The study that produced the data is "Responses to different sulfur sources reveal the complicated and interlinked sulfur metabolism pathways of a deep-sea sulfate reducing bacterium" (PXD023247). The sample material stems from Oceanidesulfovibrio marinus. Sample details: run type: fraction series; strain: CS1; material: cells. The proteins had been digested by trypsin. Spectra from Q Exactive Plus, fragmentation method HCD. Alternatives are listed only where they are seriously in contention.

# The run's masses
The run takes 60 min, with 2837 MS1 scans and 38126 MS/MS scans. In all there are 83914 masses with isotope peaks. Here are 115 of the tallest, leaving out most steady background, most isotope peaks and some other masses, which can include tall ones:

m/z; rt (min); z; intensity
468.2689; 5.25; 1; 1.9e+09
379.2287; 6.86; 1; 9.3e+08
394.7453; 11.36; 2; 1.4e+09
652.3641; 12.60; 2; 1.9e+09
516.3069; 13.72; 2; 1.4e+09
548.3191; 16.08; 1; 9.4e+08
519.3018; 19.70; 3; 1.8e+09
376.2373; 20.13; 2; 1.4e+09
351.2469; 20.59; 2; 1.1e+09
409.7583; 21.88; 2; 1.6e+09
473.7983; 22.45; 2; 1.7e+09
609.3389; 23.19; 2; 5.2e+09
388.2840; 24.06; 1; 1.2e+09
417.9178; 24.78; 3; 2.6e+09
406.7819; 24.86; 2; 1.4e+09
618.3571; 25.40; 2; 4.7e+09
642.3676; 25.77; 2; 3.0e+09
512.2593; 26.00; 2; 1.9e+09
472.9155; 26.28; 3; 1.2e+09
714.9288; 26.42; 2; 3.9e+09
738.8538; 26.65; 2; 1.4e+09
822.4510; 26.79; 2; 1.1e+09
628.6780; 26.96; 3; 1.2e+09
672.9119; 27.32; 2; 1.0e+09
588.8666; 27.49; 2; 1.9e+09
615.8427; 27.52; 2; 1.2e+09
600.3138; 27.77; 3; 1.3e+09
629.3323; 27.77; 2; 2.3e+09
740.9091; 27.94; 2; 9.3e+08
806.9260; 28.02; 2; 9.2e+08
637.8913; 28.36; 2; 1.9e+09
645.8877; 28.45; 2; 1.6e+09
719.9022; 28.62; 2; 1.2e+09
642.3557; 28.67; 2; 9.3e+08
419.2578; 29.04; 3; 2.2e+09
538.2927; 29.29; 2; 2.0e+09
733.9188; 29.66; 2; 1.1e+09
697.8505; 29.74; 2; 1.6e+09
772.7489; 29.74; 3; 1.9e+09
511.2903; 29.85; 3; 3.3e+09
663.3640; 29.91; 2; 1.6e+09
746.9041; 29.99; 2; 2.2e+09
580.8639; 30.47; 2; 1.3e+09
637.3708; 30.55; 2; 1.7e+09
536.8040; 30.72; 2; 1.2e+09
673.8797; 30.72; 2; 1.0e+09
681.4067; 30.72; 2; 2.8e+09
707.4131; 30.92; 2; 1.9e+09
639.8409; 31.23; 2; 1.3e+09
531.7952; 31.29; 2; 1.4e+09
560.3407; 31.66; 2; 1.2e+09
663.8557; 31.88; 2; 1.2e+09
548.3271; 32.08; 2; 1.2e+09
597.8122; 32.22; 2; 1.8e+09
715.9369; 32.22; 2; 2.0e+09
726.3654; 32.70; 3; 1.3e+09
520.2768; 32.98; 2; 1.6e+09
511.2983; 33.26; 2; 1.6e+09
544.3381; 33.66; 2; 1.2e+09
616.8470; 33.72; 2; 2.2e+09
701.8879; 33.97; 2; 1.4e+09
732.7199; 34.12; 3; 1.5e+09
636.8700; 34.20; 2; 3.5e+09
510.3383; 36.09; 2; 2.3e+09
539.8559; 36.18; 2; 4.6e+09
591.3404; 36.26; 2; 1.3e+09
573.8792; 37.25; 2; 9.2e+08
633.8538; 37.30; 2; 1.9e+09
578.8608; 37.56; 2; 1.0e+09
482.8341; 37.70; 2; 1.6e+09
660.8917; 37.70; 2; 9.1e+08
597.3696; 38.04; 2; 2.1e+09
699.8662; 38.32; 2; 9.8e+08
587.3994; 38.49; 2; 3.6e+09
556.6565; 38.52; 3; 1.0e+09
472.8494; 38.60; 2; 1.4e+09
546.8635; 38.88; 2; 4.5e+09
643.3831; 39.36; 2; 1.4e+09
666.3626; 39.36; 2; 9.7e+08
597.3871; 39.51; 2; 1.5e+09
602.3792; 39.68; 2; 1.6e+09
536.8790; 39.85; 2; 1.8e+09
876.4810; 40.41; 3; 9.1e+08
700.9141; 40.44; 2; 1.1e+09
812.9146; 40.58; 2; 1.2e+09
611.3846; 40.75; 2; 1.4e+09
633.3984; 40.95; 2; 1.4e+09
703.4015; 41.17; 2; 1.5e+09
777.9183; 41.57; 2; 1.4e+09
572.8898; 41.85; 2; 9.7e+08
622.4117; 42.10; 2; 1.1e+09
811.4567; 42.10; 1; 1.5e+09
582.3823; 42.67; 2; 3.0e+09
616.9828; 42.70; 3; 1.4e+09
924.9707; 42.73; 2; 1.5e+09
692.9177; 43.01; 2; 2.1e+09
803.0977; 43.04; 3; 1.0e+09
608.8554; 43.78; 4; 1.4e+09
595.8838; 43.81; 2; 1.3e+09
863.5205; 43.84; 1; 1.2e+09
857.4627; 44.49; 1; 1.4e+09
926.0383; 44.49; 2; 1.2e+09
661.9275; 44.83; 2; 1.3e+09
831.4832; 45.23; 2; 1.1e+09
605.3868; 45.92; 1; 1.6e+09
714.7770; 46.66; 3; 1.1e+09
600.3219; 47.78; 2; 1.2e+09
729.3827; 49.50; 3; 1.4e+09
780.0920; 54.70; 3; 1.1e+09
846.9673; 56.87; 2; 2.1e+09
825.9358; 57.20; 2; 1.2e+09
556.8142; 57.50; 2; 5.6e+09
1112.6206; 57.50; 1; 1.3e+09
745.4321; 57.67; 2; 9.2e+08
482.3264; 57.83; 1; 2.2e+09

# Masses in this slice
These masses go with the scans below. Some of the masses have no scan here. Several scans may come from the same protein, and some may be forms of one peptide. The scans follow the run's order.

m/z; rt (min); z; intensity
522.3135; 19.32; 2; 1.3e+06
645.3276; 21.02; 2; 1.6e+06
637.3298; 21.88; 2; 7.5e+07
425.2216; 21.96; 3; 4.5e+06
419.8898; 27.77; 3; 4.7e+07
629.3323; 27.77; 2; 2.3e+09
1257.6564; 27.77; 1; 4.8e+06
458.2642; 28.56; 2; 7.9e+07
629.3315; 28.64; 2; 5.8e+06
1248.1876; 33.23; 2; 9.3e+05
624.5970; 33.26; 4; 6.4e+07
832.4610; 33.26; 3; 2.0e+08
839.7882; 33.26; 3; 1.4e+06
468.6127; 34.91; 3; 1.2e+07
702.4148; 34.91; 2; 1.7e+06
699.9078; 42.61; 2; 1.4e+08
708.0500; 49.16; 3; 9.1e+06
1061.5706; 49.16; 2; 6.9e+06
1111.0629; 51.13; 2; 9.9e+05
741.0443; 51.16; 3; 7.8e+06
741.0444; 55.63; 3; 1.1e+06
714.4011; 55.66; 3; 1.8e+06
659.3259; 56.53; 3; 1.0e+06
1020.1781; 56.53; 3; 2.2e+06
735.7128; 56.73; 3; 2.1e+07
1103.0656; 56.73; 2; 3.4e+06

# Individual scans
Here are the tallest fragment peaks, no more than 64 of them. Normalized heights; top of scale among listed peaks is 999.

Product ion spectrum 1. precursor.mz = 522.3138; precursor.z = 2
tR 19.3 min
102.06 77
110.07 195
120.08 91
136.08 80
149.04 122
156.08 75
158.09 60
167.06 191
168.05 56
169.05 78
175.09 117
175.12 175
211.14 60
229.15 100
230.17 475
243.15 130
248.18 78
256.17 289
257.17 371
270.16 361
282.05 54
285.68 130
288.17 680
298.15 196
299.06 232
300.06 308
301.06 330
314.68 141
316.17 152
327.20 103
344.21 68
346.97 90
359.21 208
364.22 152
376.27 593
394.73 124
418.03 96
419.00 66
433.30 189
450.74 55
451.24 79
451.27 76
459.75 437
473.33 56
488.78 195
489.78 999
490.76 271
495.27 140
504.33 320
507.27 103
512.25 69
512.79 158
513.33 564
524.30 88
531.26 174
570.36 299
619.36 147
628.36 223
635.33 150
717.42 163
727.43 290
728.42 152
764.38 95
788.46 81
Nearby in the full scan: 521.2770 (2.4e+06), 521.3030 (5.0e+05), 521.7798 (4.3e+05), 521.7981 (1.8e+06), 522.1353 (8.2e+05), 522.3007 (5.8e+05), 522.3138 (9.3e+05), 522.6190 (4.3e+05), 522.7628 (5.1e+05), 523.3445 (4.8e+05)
Interpreted peaks: imm(H) (110.07); imm(F) (120.08); intact tag (230.17); b_3 (256.17); b_4 (327.20); y_4++ (359.21); y_1 (376.27); y_5++ (394.73); y_6++ (451.27); y_2 (513.33); y_3 (570.36); y_4 (717.42); y_5 (788.46)
Best candidate: AALAFGHK(tmt) (prob. 0.99)
Protein: inorganic diphosphatase (DQK91_20870, A0A6M4XCM7)

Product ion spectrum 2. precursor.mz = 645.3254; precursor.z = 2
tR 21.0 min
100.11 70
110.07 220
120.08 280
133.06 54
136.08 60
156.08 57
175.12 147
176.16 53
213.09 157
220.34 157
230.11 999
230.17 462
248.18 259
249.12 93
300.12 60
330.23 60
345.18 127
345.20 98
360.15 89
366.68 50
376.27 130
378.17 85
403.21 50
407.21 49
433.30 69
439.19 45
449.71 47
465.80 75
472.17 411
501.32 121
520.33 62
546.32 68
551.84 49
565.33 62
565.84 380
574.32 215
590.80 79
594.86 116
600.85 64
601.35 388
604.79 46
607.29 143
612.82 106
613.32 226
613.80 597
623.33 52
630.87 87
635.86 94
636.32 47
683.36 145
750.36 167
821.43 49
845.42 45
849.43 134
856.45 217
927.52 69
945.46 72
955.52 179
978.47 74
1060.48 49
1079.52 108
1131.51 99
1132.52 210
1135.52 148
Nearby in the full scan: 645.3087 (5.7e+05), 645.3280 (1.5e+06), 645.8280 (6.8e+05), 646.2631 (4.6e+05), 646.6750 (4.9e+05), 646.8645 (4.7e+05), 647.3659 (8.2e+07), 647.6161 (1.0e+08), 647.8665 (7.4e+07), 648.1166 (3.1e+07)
Interpreted peaks: imm(F) (120.08); intact tag (230.17); b_1 (345.20); y_1 (376.27); y_2 (433.30); y_3 (520.33); b_3 (607.29); precursor-H2O++ (636.32); y_4 (683.36); y_6 (945.46)
Best candidate: (tmt)-DFDM(diox)SGK(tmt) (prob. 0.40)
Protein: inorganic diphosphatase (DQK91_20870, A0A6M4XCM7), if the peptide is right

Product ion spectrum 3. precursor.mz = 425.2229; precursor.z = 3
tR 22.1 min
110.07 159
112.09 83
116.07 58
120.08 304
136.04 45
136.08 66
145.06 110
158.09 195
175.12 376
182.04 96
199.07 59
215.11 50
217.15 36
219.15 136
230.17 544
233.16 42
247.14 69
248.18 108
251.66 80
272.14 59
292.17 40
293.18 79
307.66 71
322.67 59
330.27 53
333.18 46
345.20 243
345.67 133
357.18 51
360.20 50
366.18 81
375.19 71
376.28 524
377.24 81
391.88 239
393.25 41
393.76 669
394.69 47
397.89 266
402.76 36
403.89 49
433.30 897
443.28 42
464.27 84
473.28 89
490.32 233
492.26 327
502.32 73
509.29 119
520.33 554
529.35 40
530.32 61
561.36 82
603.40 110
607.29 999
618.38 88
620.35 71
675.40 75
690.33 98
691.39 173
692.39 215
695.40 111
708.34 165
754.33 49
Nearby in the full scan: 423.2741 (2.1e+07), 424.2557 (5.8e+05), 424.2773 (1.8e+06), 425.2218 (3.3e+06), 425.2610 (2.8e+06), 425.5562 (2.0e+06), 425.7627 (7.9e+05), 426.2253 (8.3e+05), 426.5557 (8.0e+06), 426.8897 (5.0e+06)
Interpreted peaks: imm(F) (120.08); int SG (145.06); y_2++ (217.15); intact tag (230.17); y_3-H2O++ (251.66); b_1 (345.20); y_1 (376.28); precursor-CH4SO+++ (403.89); y_2 (433.30); a_2 (464.27); b_2 (492.26); y_3-H2O (502.32); y_3 (520.33); b_3 (607.29); b_4 (754.33)
Best candidate: (tmt)-DFDM(ox)SGK(tmt) (prob. 0.99)
Protein: inorganic diphosphatase (DQK91_20870, A0A6M4XCM7)

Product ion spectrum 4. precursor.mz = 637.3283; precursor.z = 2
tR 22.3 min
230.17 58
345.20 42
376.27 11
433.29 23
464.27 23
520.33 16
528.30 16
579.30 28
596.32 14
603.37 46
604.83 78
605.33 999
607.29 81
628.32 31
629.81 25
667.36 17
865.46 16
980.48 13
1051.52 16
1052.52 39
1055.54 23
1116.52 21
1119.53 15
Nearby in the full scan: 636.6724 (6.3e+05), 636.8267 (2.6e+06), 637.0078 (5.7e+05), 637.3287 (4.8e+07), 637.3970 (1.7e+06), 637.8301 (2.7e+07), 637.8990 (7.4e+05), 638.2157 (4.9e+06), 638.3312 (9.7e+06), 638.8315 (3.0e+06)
Same neutral mass as scan 3, at another charge and at about the same time. The peaks in common include that scan's b_1, b_3, y_1, y_2 and y_3.
Interpreted peaks: intact tag (230.17); b_1 (345.20); y_1 (376.27); y_2 (433.29); a_2 (464.27); y_3 (520.33); a_3 (579.30); y_4-CH4SO (603.37); precursor-CH4SO++ (605.33); b_3 (607.29); precursor-H2O++ (628.32); y_4 (667.36); y_6-CH4SO (865.46)
Best candidate: (tmt)-DFDM(ox)SGK(tmt) (prob. 0.99)
Protein: inorganic diphosphatase (DQK91_20870, A0A6M4XCM7)

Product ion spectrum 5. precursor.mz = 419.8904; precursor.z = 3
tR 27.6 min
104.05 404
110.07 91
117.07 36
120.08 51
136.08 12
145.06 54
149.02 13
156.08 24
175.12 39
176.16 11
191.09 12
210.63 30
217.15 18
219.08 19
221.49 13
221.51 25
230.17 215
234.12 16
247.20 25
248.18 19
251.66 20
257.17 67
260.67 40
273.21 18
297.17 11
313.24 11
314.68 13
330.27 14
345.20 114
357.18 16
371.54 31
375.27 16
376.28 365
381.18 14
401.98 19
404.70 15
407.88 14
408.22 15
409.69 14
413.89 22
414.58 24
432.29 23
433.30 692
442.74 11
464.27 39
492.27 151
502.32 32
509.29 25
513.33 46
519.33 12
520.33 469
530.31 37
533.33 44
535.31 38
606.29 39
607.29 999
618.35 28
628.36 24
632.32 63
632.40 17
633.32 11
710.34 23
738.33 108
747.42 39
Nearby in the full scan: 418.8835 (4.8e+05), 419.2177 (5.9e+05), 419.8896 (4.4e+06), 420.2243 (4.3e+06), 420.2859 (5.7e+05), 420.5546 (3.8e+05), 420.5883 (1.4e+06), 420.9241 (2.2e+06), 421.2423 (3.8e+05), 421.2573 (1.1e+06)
Compared with scan 4, this peptide measures about 15.99 Da lighter. Shared peaks include that scan's b_1, b_3, y_1, y_2 and y_3.
Interpreted peaks: imm(M) (104.05); int SG-CO (117.07); imm(F) (120.08); int SG (145.06); int MS-CO (191.09); y_2++ (217.15); int MS (219.08); intact tag (230.17); y_3-H2O++ (251.66); y_3++ (260.67); b_1 (345.20); y_1 (376.28); precursor-H2O+++ (413.89); y_2 (433.30); a_2 (464.27); b_2 (492.27); y_3-H2O (502.32); y_3 (520.33); b_3 (607.29); a_4 (710.34); b_4 (738.33)
Best candidate: (tmt)-DFDMSGK(tmt) (prob. 0.99)
Protein: inorganic diphosphatase (DQK91_20870, A0A6M4XCM7)

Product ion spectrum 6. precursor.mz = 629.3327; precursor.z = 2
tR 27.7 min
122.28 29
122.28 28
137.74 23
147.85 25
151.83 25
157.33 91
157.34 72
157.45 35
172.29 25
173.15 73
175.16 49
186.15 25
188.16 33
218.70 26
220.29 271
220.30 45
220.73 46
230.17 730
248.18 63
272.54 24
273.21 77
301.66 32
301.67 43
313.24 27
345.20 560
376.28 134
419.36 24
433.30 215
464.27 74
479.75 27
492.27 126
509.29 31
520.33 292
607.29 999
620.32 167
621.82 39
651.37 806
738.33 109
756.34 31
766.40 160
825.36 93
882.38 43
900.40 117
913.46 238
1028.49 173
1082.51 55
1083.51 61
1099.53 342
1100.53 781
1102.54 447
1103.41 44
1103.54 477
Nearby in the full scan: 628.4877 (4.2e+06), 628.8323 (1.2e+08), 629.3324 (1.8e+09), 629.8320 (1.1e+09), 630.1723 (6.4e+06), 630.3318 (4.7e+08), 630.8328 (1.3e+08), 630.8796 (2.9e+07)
Same neutral mass as scan 5, in a different charge state and at about the same time. The peaks in common include scan 5's b_1, b_2, b_3, b_4, y_1, y_2 and y_3.
Interpreted peaks: intact tag (230.17); b_1 (345.20); y_1 (376.28); y_2 (433.30); a_2 (464.27); b_2 (492.27); y_3 (520.33); b_3 (607.29); precursor-H2O++ (620.32); y_4 (651.37); b_4 (738.33); y_5 (766.40); b_5 (825.36); b_6 (882.38); y_6 (913.46)
Best candidate: (tmt)-DFDMSGK(tmt) (prob. 0.99)
Protein: inorganic diphosphatase (DQK91_20870, A0A6M4XCM7)

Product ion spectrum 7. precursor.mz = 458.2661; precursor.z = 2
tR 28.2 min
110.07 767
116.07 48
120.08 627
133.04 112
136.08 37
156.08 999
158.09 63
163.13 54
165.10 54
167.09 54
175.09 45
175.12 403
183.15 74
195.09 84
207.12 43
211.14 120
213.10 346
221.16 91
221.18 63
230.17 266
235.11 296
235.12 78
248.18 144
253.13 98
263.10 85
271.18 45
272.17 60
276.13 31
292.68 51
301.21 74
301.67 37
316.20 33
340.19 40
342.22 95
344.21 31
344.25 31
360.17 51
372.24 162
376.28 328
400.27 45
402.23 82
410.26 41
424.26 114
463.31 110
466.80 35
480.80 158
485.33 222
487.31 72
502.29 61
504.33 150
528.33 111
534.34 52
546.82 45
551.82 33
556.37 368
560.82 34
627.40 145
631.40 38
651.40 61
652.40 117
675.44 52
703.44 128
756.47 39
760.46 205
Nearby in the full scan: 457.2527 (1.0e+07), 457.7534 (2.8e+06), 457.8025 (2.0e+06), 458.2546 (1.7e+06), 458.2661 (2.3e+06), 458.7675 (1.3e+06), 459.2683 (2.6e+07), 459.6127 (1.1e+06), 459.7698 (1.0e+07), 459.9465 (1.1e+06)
Interpreted peaks: imm(H) (110.07); imm(F) (120.08); y_1 (156.08); y_2-H2O (195.09); y_2 (213.10); intact tag (230.17); int AFG (276.13); b_1 (301.21); a_2 (344.25); y_3 (360.17); b_2 (372.24); b_3 (485.33); b_4 (556.37); a_5 (675.44); b_5 (703.44); b_6 (760.46)
Best candidate: (tmt)-AALAFGH (prob. 0.98)
Protein: inorganic diphosphatase (DQK91_20870, A0A6M4XCM7)

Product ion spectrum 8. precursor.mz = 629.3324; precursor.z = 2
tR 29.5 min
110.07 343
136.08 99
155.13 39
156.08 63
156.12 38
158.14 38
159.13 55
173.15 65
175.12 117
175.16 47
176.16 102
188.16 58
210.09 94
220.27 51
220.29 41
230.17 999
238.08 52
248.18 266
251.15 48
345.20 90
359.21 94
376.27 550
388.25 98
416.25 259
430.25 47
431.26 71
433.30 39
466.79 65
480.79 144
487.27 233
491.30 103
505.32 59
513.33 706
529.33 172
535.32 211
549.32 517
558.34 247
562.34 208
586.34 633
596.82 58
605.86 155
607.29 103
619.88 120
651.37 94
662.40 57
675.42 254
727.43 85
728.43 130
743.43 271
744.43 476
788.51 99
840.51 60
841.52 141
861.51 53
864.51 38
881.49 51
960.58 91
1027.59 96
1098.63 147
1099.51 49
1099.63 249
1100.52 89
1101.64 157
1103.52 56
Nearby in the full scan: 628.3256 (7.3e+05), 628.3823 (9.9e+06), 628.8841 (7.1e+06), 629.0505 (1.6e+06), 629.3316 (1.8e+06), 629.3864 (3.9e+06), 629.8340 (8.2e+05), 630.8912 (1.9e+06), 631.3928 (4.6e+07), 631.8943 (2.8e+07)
The same precursor as scan 6, but 2 min later. Shared peaks include scan 6's b_1, b_3, y_1, y_2 and y_4.
Interpreted peaks: intact tag (230.17); b_1 (345.20); y_1 (376.27); y_2 (433.30); b_3 (607.29); y_4 (651.37)
Best candidate: (tmt)-DFDMSGK(tmt) (prob. 0.90)
Protein: inorganic diphosphatase (DQK91_20870, A0A6M4XCM7)

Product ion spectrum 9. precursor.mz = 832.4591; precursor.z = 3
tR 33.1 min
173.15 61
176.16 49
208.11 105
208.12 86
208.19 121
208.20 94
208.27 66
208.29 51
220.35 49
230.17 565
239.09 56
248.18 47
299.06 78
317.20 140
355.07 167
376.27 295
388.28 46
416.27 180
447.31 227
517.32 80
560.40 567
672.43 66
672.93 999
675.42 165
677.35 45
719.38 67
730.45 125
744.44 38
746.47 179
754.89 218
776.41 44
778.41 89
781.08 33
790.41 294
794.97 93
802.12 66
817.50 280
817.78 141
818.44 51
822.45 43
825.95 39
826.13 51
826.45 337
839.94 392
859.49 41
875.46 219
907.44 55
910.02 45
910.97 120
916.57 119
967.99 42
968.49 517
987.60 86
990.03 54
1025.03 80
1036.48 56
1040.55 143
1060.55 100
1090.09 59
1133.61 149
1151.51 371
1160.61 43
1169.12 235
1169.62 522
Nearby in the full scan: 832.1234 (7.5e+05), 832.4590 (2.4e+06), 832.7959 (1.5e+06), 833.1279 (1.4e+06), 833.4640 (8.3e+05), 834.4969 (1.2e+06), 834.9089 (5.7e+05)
Interpreted peaks: intact tag (230.17); b_1 (317.20); y_1 (376.27); a_2 (388.28); b_2 (416.27); y_2 (447.31); b_3 (517.32); y_3 (560.40); y_9++ (672.93); y_4 (675.42); b_4 (677.35); y_10++ (730.45); y_5 (746.47); b_9++ (754.89); b_10++ (790.41); y_11++ (794.97); y_6 (817.50); precursor-H2O+++ (826.45); b_11++ (839.94); y_12++ (859.49); b_12++ (875.46); b_6 (907.44); y_13++ (910.02); b_13++ (910.97); y_7 (916.57); b_14++ (968.49); y_8 (987.60); y_14++ (990.03); b_15++ (1025.03); b_7 (1036.48); y_15++ (1040.55); b_16++ (1060.55); y_16++ (1090.09); b_8 (1151.51)
Best candidate: (tmt)-SVTC(cam)TEEDK(tmt)AVAADLAK(tmt) (prob. 0.99)
Protein: inorganic diphosphatase (DQK91_20870, A0A6M4XCM7)

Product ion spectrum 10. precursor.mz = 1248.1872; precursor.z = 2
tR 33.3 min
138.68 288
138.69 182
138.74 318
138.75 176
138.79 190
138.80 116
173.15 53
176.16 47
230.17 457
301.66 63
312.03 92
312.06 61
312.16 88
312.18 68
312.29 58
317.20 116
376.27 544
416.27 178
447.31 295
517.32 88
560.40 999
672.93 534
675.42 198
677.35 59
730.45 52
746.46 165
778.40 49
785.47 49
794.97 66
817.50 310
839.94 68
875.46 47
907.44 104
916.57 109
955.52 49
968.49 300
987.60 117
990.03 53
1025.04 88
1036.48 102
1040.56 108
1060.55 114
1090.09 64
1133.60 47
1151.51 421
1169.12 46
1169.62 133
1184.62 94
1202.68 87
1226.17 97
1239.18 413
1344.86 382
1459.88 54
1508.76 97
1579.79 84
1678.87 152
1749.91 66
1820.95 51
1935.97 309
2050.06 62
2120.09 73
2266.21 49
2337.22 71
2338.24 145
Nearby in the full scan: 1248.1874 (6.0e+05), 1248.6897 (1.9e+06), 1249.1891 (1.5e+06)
Same neutral mass as scan 9, in a different charge state and at about the same time. Recurring here: scan 9's y_7, y_8, y_9++, y_10++, y_11++, y_14++, y_15++ and y_16++.
Interpreted peaks: intact tag (230.17); b_1 (317.20); y_1 (376.27); b_2 (416.27); y_2 (447.31); b_3 (517.32); y_3 (560.40); y_9++ (672.93); y_4 (675.42); b_4 (677.35); y_10++ (730.45); y_5 (746.46); b_5 (778.40); y_11++ (794.97); y_6 (817.50); b_11++ (839.94); b_12++ (875.46); b_6 (907.44); y_7 (916.57); b_14++ (968.49); y_8 (987.60); y_14++ (990.03); b_15++ (1025.04); b_7 (1036.48); y_15++ (1040.56); b_16++ (1060.55); y_16++ (1090.09); b_8 (1151.51); precursor-H2O++ (1239.18); y_9 (1344.86); y_10 (1459.88); b_9 (1508.76); b_11 (1678.87); b_12 (1749.91); b_13 (1820.95); b_14 (1935.97); b_16 (2120.09)
Best candidate: (tmt)-SVTC(cam)TEEDK(tmt)AVAADLAK(tmt) (prob. 0.99)
Protein: inorganic diphosphatase (DQK91_20870, A0A6M4XCM7)

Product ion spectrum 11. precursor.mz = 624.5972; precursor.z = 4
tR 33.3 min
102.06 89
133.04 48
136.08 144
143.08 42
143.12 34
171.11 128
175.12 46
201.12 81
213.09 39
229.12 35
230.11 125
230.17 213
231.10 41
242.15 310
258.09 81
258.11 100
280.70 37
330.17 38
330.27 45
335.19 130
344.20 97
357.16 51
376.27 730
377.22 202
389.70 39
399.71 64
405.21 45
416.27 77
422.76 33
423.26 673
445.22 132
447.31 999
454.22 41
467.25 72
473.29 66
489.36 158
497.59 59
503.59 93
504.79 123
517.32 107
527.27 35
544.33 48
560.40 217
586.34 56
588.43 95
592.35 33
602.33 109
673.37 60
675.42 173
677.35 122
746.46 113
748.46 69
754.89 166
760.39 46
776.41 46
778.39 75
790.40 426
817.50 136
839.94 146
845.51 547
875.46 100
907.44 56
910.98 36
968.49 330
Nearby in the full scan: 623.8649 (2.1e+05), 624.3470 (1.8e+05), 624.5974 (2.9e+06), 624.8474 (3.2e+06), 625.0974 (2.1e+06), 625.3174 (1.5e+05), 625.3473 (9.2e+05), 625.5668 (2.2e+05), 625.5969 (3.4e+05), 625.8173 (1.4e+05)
Same neutral mass as scan 10, at another charge and at about the same time. The peaks in common include scan 10's b_12++, b_14++, y_1, y_2, y_3, y_4, y_5 and y_6.
Interpreted peaks: imm(E) (102.06); imm(C(cam)) (133.04); int AA (143.08); int AV-CO (143.12); int AV (171.11); int VT (201.12); int TE-H2O (213.09); int DL (229.12); intact tag (230.17); int TE (231.10); int AVA (242.15); int AAD (258.11); y_3++ (280.70); y_1 (376.27); b_2 (416.27); y_2 (447.31); int DK(tmt) (473.29); b_3 (517.32); int DK(tmt)A (544.33); y_3 (560.40); int EDK(tmt) (602.33); int EDK(tmt)A (673.37); y_4 (675.42); b_4 (677.35); y_5 (746.46); b_9++ (754.89); b_5-H2O (760.39); b_5 (778.39); b_10++ (790.40); y_6 (817.50); b_11++ (839.94); b_12++ (875.46); b_6 (907.44); b_13++ (910.98); b_14++ (968.49)
Best candidate: (tmt)-SVTC(cam)TEEDK(tmt)AVAADLAK(tmt) (prob. 0.99)
Protein: inorganic diphosphatase (DQK91_20870, A0A6M4XCM7)

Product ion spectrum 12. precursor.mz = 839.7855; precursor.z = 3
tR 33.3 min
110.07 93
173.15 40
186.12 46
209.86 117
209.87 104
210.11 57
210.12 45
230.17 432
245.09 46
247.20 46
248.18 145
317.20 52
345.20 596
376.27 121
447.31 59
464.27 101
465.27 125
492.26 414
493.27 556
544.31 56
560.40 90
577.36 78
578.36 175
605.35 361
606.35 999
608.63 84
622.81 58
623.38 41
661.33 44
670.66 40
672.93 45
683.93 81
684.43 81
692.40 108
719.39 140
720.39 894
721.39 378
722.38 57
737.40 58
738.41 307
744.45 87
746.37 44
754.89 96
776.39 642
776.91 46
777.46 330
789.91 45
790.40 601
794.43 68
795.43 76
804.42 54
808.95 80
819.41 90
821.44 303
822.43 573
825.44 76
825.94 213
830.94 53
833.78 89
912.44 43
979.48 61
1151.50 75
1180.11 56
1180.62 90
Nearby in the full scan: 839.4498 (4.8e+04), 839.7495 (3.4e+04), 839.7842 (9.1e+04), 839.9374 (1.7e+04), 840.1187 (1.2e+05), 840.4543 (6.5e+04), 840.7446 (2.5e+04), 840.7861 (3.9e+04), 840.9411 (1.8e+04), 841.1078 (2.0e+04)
Interpreted peaks: none
Best candidate: no confident match

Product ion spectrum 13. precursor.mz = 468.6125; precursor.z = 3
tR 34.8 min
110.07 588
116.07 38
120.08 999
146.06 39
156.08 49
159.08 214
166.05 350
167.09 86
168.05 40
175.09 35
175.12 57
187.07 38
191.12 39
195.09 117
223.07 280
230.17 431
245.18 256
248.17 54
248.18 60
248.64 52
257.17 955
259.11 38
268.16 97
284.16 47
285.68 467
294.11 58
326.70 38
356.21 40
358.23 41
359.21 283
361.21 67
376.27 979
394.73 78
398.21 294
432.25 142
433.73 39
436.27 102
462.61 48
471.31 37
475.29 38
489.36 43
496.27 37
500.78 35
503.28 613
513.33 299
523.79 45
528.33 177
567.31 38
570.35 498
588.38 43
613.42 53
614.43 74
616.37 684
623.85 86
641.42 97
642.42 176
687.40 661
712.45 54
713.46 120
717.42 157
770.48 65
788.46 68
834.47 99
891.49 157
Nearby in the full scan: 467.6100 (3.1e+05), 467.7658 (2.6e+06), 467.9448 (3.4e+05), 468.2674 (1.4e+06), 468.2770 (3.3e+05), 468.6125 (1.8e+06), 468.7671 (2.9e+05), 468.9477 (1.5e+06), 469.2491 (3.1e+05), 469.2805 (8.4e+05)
Compared with scan 1, this peptide measures about 360.20 Da heavier. The peaks in common include scan 1's y_1, y_2, y_3, y_4, y_4++, y_5 and y_5++. Shifted by that mass: that scan's b_3 to 616.37 (b_4 here), b_4 to 687.40 (b_5 here).
Interpreted peaks: imm(H) (110.07); imm(F) (120.08); int GH-CO (167.09); int GH (195.09); intact tag (230.17); y_2++ (257.17); y_3++ (285.68); y_4++ (359.21); b_1 (361.21); y_1 (376.27); y_5++ (394.73); b_2 (432.25); precursor-H2O+++ (462.61); a_3 (475.29); b_3 (503.28); y_2 (513.33); y_3 (570.35); a_4 (588.38); b_4 (616.37); b_5 (687.40); y_4 (717.42); y_5 (788.46); b_6 (834.47); b_7 (891.49)
Best candidate: (tmt)-MAALAFGHK(tmt) (prob. 0.99)
Protein: inorganic diphosphatase (DQK91_20870, A0A6M4XCM7)

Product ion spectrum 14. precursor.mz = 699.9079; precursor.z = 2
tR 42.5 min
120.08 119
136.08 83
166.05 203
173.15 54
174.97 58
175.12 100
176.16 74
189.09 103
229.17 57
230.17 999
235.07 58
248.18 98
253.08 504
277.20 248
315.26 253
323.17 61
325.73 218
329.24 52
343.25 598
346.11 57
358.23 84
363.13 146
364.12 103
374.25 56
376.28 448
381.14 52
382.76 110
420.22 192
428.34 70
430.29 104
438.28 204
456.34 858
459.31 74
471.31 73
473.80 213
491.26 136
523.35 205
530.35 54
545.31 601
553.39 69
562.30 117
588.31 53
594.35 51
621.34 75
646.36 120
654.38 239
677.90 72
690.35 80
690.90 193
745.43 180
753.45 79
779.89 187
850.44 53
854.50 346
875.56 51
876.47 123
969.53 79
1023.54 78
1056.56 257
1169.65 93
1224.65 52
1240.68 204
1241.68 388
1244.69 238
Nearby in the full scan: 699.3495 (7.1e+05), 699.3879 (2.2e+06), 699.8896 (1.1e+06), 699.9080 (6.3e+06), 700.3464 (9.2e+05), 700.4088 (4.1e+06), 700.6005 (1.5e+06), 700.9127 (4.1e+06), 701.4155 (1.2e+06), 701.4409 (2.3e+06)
Interpreted peaks: imm(F) (120.08); intact tag (230.17); a_1 (315.26); b_1 (343.25); y_1 (376.28); b_2 (430.29); y_2 (523.35); b_3 (545.31); b_4 (646.36); y_3 (654.38); precursor-H2O++ (690.90); b_5 (745.43); y_4 (753.45); y_5 (854.50); b_6 (876.47); y_6 (969.53); b_7 (1023.54); y_7 (1056.56)
Best candidate: (tmt)-LSDTVMFK(tmt) (prob. 0.99)
Protein: inorganic diphosphatase (DQK91_20870, A0A6M4XCM7)

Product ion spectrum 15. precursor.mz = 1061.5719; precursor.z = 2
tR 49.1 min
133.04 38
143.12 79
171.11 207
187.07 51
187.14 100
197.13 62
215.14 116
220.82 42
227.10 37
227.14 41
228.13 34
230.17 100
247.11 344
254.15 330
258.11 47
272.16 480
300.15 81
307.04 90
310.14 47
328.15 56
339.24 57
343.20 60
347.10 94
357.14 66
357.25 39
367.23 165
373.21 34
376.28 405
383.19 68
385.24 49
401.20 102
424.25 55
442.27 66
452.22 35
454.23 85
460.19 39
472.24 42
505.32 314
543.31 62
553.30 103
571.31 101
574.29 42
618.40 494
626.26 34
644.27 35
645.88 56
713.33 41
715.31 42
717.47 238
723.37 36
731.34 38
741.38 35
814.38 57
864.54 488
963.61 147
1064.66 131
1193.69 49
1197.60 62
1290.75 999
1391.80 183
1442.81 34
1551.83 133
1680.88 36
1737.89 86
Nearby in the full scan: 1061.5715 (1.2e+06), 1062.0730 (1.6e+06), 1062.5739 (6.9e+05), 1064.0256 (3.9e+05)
Interpreted peaks: imm(C(cam)) (133.04); a_2 (143.12); b_2 (171.11); int GE (187.07); int TL-CO (187.14); int TL-H2O (197.13); int TL (215.14); int PE (227.10); intact tag (230.17); b_3-H2O (254.15); b_3 (272.16); int LGE (300.15); int TPE-H2O (310.14); int TPE (328.15); int GEC(cam) (347.10); a_4 (357.25); b_4-H2O (367.23); y_1 (376.28); b_4 (385.24); int TLGE (401.20); b_5-H2O (424.25); b_5 (442.27); int LGEC(cam) (460.19); y_2 (505.32); a_6 (543.31); b_6-H2O (553.30); b_6 (571.31); int PETVF (574.29); y_3 (618.40); y_9++ (645.88); b_7-H2O (713.33); y_4 (717.47); b_7 (731.34); b_8-H2O (814.38); y_5 (864.54); y_6 (963.61); y_7 (1064.66); y_8 (1193.69); y_9 (1290.75); y_10 (1391.80); y_11 (1551.83); y_12 (1680.88); y_13 (1737.89)
Best candidate: AVTLGEC(cam)TPETVFVLEK(tmt) (prob. 0.99)
Protein: inorganic diphosphatase (DQK91_20870, A0A6M4XCM7)

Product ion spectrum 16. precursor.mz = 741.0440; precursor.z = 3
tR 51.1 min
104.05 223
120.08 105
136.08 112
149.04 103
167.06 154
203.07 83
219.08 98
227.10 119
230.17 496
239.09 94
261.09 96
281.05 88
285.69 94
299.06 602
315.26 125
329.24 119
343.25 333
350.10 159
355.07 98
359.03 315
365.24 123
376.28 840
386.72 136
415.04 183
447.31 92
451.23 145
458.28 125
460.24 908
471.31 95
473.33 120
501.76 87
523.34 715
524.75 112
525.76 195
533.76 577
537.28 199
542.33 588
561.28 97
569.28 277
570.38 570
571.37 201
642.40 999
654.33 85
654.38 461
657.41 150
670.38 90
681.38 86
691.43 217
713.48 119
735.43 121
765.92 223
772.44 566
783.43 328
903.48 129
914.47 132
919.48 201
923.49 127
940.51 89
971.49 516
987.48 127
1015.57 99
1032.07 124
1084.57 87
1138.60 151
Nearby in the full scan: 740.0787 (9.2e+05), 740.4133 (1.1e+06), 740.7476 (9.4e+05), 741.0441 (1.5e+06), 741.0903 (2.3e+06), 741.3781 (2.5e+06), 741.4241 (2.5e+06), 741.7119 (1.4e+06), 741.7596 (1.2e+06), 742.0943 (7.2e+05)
Interpreted peaks: imm(M) (104.05); imm(F) (120.08); intact tag (230.17); a_1 (315.26); b_1 (343.25); int SDM(ox) (350.10); y_1 (376.28); b_3 (471.31); y_2 (523.34); b_4 (570.38); y_3 (654.38); b_5 (657.41); b_6 (772.44); y_4 (783.43); y_5 (914.47); b_7 (919.48); y_6 (971.49); y_7 (1084.57)
Best candidate: (tmt)-IAGVSDM(ox)M(ox)ALGMEMFK(tmt) (prob. 0.99)
Protein: inorganic diphosphatase (DQK91_20870, A0A6M4XCM7)

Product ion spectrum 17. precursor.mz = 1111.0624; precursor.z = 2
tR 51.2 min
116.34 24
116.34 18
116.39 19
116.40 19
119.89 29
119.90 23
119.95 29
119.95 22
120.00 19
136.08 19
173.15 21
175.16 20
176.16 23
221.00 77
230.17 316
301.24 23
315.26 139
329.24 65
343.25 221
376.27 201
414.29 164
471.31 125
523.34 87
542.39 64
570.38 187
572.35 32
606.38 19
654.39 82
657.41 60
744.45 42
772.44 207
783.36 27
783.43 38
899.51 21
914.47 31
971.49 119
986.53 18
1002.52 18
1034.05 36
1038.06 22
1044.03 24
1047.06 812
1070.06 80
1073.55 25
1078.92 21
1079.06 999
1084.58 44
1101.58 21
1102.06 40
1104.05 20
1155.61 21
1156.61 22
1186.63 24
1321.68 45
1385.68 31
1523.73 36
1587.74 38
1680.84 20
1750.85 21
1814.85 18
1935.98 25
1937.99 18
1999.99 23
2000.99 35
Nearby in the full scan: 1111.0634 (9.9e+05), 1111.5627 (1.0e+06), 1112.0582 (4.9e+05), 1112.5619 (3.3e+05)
The same neutral mass as scan 16, at another charge and at about the same time. Recurring here: scan 16's b_6, y_1, y_2, y_3, y_4, y_5, y_6 and y_7.
Interpreted peaks: intact tag (230.17); a_1 (315.26); b_1 (343.25); y_1 (376.27); b_2 (414.29); b_3 (471.31); y_2 (523.34); a_4 (542.39); b_4 (570.38); y_3 (654.39); b_5 (657.41); a_6 (744.45); b_6 (772.44); y_4 (783.43); y_5 (914.47); y_6 (971.49); b_9-CH4SO (1073.55); precursor-CH4SO++ (1079.06); y_7 (1084.58); precursor-H2O++ (1102.06); y_8 (1155.61); y_8 isotope (1156.61); b_10-CH4SO (1186.63); y_10-CH4SO (1385.68); y_12-CH4SO (1587.74)
Best candidate: (tmt)-IAGVSDM(ox)M(ox)ALGMEMFK(tmt) (prob. 0.99)
Protein: inorganic diphosphatase (DQK91_20870, A0A6M4XCM7)

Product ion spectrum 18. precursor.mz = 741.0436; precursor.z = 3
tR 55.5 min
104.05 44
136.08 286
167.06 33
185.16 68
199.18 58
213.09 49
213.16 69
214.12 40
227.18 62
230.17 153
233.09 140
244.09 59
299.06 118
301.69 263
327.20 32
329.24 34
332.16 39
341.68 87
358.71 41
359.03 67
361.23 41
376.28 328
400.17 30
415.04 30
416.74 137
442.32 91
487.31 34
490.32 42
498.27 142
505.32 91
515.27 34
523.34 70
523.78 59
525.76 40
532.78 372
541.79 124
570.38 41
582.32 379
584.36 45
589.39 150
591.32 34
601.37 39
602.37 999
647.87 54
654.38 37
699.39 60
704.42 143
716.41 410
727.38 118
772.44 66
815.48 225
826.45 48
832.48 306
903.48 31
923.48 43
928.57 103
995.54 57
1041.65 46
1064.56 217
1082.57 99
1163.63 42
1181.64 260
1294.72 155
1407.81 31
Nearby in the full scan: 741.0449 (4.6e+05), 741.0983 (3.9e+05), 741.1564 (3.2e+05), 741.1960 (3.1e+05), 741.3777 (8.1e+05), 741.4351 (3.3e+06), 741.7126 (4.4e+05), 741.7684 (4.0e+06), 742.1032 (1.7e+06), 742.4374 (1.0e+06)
Same precursor as scan 16, but 4 min later. A modification may sit on another residue here, which would move the fragments between the two sites. The peaks in common include scan 16's b_4, b_6, y_1, y_2 and y_3.
Interpreted peaks: imm(M) (104.05); intact tag (230.17); y_1 (376.28); y_2 (523.34); b_4 (570.38); y_3 (654.38); b_6 (772.44); b_7 (903.48); y_6-CH4SO (923.48)
Best candidate: (tmt)-IAGVSDMM(ox)ALGM(ox)EMFK(tmt) (prob. 0.80)
Protein: inorganic diphosphatase (DQK91_20870, A0A6M4XCM7), if the peptide is right

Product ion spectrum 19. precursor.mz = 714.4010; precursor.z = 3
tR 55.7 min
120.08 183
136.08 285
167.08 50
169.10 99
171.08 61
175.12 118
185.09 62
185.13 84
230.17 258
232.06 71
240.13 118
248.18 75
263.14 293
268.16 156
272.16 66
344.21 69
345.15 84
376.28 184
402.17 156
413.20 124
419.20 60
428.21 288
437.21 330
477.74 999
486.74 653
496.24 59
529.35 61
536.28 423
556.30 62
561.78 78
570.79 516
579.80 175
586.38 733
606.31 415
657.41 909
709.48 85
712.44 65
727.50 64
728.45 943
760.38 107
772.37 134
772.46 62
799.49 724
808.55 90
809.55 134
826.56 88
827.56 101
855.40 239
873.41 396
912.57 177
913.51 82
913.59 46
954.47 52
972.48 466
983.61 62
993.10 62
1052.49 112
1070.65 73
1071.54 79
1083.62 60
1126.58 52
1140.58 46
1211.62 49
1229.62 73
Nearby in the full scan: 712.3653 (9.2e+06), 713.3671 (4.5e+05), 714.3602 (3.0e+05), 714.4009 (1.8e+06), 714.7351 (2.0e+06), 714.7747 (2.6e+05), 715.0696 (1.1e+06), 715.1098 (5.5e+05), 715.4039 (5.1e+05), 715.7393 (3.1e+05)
Interpreted peaks: int AL (185.13); intact tag (230.17); int SAL (272.16); b_1 (344.21); y_1 (376.28); b_3 (556.30); y_3 (586.38); y_4 (657.41); y_5 (728.45); b_5 (772.37); y_6 (799.49); b_6-H2O (855.40); b_6 (873.41); y_7 (912.57); b_7-H2O (954.47); b_7 (972.48); y_8 (983.61); b_9-H2O (1140.58); b_10-H2O (1211.62); b_10 (1229.62)
Best candidate: (tmt)-NPDTDTVVSALAAAD(-h2o)LK(tmt) (prob. 0.90)
Protein: inorganic diphosphatase (DQK91_20870, A0A6M4XCM7)

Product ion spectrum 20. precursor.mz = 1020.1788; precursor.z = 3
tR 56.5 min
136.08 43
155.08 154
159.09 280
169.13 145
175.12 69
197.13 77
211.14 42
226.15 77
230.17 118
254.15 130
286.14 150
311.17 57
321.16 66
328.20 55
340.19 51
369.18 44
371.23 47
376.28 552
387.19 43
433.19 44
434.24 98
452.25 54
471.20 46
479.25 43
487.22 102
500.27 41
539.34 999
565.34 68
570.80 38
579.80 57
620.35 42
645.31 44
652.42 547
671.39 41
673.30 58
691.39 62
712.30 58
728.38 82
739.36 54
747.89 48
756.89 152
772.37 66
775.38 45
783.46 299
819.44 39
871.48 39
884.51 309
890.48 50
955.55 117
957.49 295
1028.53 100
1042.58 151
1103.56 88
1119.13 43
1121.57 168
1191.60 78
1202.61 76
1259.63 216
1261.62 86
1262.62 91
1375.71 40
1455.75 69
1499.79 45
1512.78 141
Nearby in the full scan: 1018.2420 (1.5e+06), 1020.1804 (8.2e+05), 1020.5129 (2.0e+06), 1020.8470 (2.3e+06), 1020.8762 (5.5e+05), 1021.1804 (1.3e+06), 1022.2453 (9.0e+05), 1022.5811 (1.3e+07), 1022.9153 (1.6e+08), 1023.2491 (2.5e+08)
Interpreted peaks: imm(Y) (136.08); int GP (155.08); imm(W) (159.09); int PV-CO (169.13); int PV (197.13); int PL (211.14); intact tag (230.17); int VGP (254.15); b_3 (286.14); int GPVG (311.17); int PLE (340.19); y_1 (376.28); int GDLT (387.19); int M(ox)WV (433.19); int PLEM(ox) (487.22); b_5 (500.27); y_2 (539.34); y_3 (652.42); int PLEM(ox)W (673.30); y_11++ (728.38); y_12-H2O++ (747.89); y_12++ (756.89); int PLEM(ox)WV (772.37); b_8 (775.38); y_4 (783.46); y_5 (884.51); y_6 (955.55); y_7 (1042.58); y_8 (1202.61); y_9 (1259.63); y_11 (1455.75); y_12 (1512.78)
Best candidate: LGDLTTSSPLEM(ox)WVGPVGC(cam)SATMIYK(tmt) (prob. 0.85); LGDLTTSSPLEMW(ox)VGPVGC(cam)SATMIYK(tmt) (prob. 0.10)
The doubt is over which residue is modified.
Protein: inorganic diphosphatase (DQK91_20870, A0A6M4XCM7)

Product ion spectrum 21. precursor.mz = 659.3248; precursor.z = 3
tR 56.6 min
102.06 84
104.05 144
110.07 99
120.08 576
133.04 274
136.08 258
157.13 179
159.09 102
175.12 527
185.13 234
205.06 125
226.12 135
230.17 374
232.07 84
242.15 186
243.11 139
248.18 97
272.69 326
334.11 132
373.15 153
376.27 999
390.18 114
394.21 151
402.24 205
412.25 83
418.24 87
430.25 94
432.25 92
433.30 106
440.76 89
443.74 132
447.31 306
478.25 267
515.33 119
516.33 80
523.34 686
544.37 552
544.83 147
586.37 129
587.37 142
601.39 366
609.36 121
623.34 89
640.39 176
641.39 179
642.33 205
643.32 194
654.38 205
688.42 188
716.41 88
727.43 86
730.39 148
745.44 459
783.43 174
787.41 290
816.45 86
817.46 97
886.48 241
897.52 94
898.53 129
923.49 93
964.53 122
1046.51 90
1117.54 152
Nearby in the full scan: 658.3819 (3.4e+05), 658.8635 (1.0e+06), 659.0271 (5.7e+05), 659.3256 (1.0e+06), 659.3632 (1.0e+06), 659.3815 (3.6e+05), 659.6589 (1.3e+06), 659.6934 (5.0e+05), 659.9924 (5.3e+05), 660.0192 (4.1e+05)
Compared with scan 16, the neutral mass is about 245.16 Da lighter. Recurring here: that scan's y_1, y_2, y_3 and y_4.
Interpreted peaks: imm(E) (102.06); imm(M) (104.05); imm(F) (120.08); a_2 (157.13); b_2 (185.13); intact tag (230.17); b_3 (242.15); int SDM (334.11); y_1 (376.27); y_2 (523.34); y_9-NH3++ (643.32); y_3 (654.38); y_4 (783.43); y_6-CH4SO (923.49); b_11 (1046.51)
Best candidate: IAGVSDMMALGM(ox)EMFK(tmt) (prob. 0.65); IAGVSDMM(ox)ALGMEMFK(tmt) (prob. 0.10); IAGVSDM(ox)MALGMEMFK(tmt) (prob. 0.10)
The doubt is over which residue is modified.
Protein: inorganic diphosphatase (DQK91_20870, A0A6M4XCM7)

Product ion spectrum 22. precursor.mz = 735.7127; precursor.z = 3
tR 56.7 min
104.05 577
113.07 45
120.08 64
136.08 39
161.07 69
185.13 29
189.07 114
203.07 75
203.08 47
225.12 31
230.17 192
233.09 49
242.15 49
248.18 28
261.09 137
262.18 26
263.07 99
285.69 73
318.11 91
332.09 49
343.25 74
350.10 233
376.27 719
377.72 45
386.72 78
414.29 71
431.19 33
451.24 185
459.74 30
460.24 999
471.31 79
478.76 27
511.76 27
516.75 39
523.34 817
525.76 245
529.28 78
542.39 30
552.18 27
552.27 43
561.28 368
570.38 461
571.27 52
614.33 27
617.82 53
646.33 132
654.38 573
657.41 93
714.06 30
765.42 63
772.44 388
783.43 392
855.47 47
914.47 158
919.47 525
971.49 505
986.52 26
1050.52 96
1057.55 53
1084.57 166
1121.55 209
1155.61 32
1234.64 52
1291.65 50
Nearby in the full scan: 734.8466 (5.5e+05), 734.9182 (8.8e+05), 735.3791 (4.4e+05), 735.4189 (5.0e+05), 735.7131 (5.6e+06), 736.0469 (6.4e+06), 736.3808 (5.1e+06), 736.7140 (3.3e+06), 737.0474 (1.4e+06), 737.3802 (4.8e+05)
Compared with scan 16, the neutral mass is about 15.99 Da lighter. Recurring here: that scan's b_7, y_1, y_2, y_3, y_4, y_5, y_6 and y_7.
Interpreted peaks: imm(M) (104.05); imm(F) (120.08); int GM-CO (161.07); int AL (185.13); int GM (189.07); int SD (203.07); int MA (203.08); intact tag (230.17); int ME-CO (233.09); int ALG (242.15); int ME (261.09); y_2++ (262.18); int DM(ox) (263.07); int GME (318.11); int SDM(ox)-H2O (332.09); b_1 (343.25); int SDM(ox) (350.10); y_1 (376.27); b_2 (414.29); int LGME (431.19); b_3 (471.31); y_2 (523.34); a_4 (542.39); b_4 (570.38); y_3 (654.38); b_5 (657.41); y_4-H2O (765.42); b_6 (772.44); y_4 (783.43); b_7-CH4SO (855.47); y_5 (914.47); b_7 (919.47); y_6 (971.49); b_8-CH4SO (986.52); b_8 (1050.52); b_9-CH4SO (1057.55); y_7 (1084.57); b_9 (1121.55); y_8 (1155.61); b_10 (1234.64); b_11 (1291.65)
Best candidate: (tmt)-IAGVSDM(ox)MALGMEMFK(tmt) (prob. 0.99)
Protein: inorganic diphosphatase (DQK91_20870, A0A6M4XCM7)

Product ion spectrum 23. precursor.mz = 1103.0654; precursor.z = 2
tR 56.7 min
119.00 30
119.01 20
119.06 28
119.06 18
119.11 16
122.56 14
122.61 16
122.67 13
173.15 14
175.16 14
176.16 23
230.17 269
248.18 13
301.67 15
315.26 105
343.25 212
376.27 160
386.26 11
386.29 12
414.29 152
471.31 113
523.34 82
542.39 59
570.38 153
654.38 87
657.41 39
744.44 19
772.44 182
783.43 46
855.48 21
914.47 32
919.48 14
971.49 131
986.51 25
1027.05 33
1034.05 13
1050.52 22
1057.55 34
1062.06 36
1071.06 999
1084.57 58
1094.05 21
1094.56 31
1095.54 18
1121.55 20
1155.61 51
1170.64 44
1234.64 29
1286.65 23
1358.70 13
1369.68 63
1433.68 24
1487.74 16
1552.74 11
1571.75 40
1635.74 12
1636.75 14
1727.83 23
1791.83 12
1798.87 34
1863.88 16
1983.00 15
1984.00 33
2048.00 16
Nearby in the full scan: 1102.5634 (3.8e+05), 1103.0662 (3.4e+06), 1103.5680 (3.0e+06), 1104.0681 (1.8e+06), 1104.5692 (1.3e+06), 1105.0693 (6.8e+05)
Same neutral mass as scan 22, in a different charge state and at about the same time. Recurring here: that scan's y_1, y_2, y_3, y_4, y_5, y_6, y_7 and y_8.
Interpreted peaks: intact tag (230.17); a_1 (315.26); b_1 (343.25); y_1 (376.27); a_2 (386.29); b_2 (414.29); b_3 (471.31); y_2 (523.34); a_4 (542.39); b_4 (570.38); y_3 (654.38); b_5 (657.41); a_6 (744.44); b_6 (772.44); y_4 (783.43); b_7-CH4SO (855.48); y_5 (914.47); b_7 (919.48); y_6 (971.49); b_8-CH4SO (986.51); b_8 (1050.52); b_9-CH4SO (1057.55); precursor-CH4SO++ (1071.06); y_7 (1084.57); precursor-H2O++ (1094.05); precursor-H2O++ isotope (1094.56); b_9 (1121.55); y_8 (1155.61); b_10-CH4SO (1170.64); b_10 (1234.64); y_9 (1286.65); b_12-CH4SO (1358.70); y_10-CH4SO (1369.68); y_10 (1433.68); b_13-CH4SO (1487.74); y_12-CH4SO (1571.75); y_12 (1635.74); y_12 isotope (1636.75); y_14-CH4SO (1727.83); y_14 (1791.83); y_15-CH4SO (1798.87)
Best candidate: (tmt)-IAGVSDM(ox)MALGMEMFK(tmt) (prob. 0.99)
Protein: inorganic diphosphatase (DQK91_20870, A0A6M4XCM7)

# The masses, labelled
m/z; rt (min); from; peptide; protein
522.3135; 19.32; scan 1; AALAFGHK(tmt); inorganic diphosphatase (A0A6M4XCM7)
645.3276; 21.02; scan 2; (tmt)-DFDM(diox)SGK(tmt) (only a guess); inorganic diphosphatase (A0A6M4XCM7), if the peptide is right
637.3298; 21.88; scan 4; (tmt)-DFDM(ox)SGK(tmt); inorganic diphosphatase (A0A6M4XCM7)
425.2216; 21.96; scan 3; (tmt)-DFDM(ox)SGK(tmt); inorganic diphosphatase (A0A6M4XCM7)
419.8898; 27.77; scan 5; (tmt)-DFDMSGK(tmt); inorganic diphosphatase (A0A6M4XCM7)
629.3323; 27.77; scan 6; (tmt)-DFDMSGK(tmt); inorganic diphosphatase (A0A6M4XCM7)
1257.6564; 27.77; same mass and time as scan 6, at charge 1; (tmt)-DFDMSGK(tmt); inorganic diphosphatase (A0A6M4XCM7)
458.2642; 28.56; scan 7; (tmt)-AALAFGH; inorganic diphosphatase (A0A6M4XCM7)
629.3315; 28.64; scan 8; (tmt)-DFDMSGK(tmt); inorganic diphosphatase (A0A6M4XCM7)
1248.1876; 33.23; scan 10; (tmt)-SVTC(cam)TEEDK(tmt)AVAADLAK(tmt); inorganic diphosphatase (A0A6M4XCM7)
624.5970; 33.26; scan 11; (tmt)-SVTC(cam)TEEDK(tmt)AVAADLAK(tmt); inorganic diphosphatase (A0A6M4XCM7)
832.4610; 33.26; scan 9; (tmt)-SVTC(cam)TEEDK(tmt)AVAADLAK(tmt); inorganic diphosphatase (A0A6M4XCM7)
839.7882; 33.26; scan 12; not assigned; -
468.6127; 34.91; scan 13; (tmt)-MAALAFGHK(tmt); inorganic diphosphatase (A0A6M4XCM7)
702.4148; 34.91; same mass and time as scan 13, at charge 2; (tmt)-MAALAFGHK(tmt); inorganic diphosphatase (A0A6M4XCM7)
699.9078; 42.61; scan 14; (tmt)-LSDTVMFK(tmt); inorganic diphosphatase (A0A6M4XCM7)
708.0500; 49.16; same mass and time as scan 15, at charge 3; AVTLGEC(cam)TPETVFVLEK(tmt); inorganic diphosphatase (A0A6M4XCM7)
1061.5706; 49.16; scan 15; AVTLGEC(cam)TPETVFVLEK(tmt); inorganic diphosphatase (A0A6M4XCM7)
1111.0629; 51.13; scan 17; (tmt)-IAGVSDM(ox)M(ox)ALGMEMFK(tmt); inorganic diphosphatase (A0A6M4XCM7)
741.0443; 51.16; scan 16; (tmt)-IAGVSDM(ox)M(ox)ALGMEMFK(tmt); inorganic diphosphatase (A0A6M4XCM7)
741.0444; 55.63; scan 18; (tmt)-IAGVSDMM(ox)ALGM(ox)EMFK(tmt) (uncertain); inorganic diphosphatase (A0A6M4XCM7), if the peptide is right
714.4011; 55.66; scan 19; (tmt)-NPDTDTVVSALAAAD(-h2o)LK(tmt); inorganic diphosphatase (A0A6M4XCM7)
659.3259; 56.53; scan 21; IAGVSDMMALGM(ox)EMFK(tmt) (site uncertain); inorganic diphosphatase (A0A6M4XCM7)
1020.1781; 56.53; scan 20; LGDLTTSSPLEM(ox)WVGPVGC(cam)SATMIYK(tmt) (site uncertain); inorganic diphosphatase (A0A6M4XCM7)
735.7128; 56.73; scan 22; (tmt)-IAGVSDM(ox)MALGMEMFK(tmt); inorganic diphosphatase (A0A6M4XCM7)
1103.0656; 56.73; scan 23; (tmt)-IAGVSDM(ox)MALGMEMFK(tmt); inorganic diphosphatase (A0A6M4XCM7)

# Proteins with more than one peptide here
- Scans 1, 3, 4, 5, 6, 7, 8, 9, 10, 11, 13, 14, 15, 16, 17, 19, 20, 21, 22 and 23: 10 peptides of inorganic diphosphatase (DQK91_20870, A0A6M4XCM7). These scans cover residues 1-26, 35-51, 97-122, 144-184 and 204-210 of its 306 residues. Scans 2 and 18 may belong here too.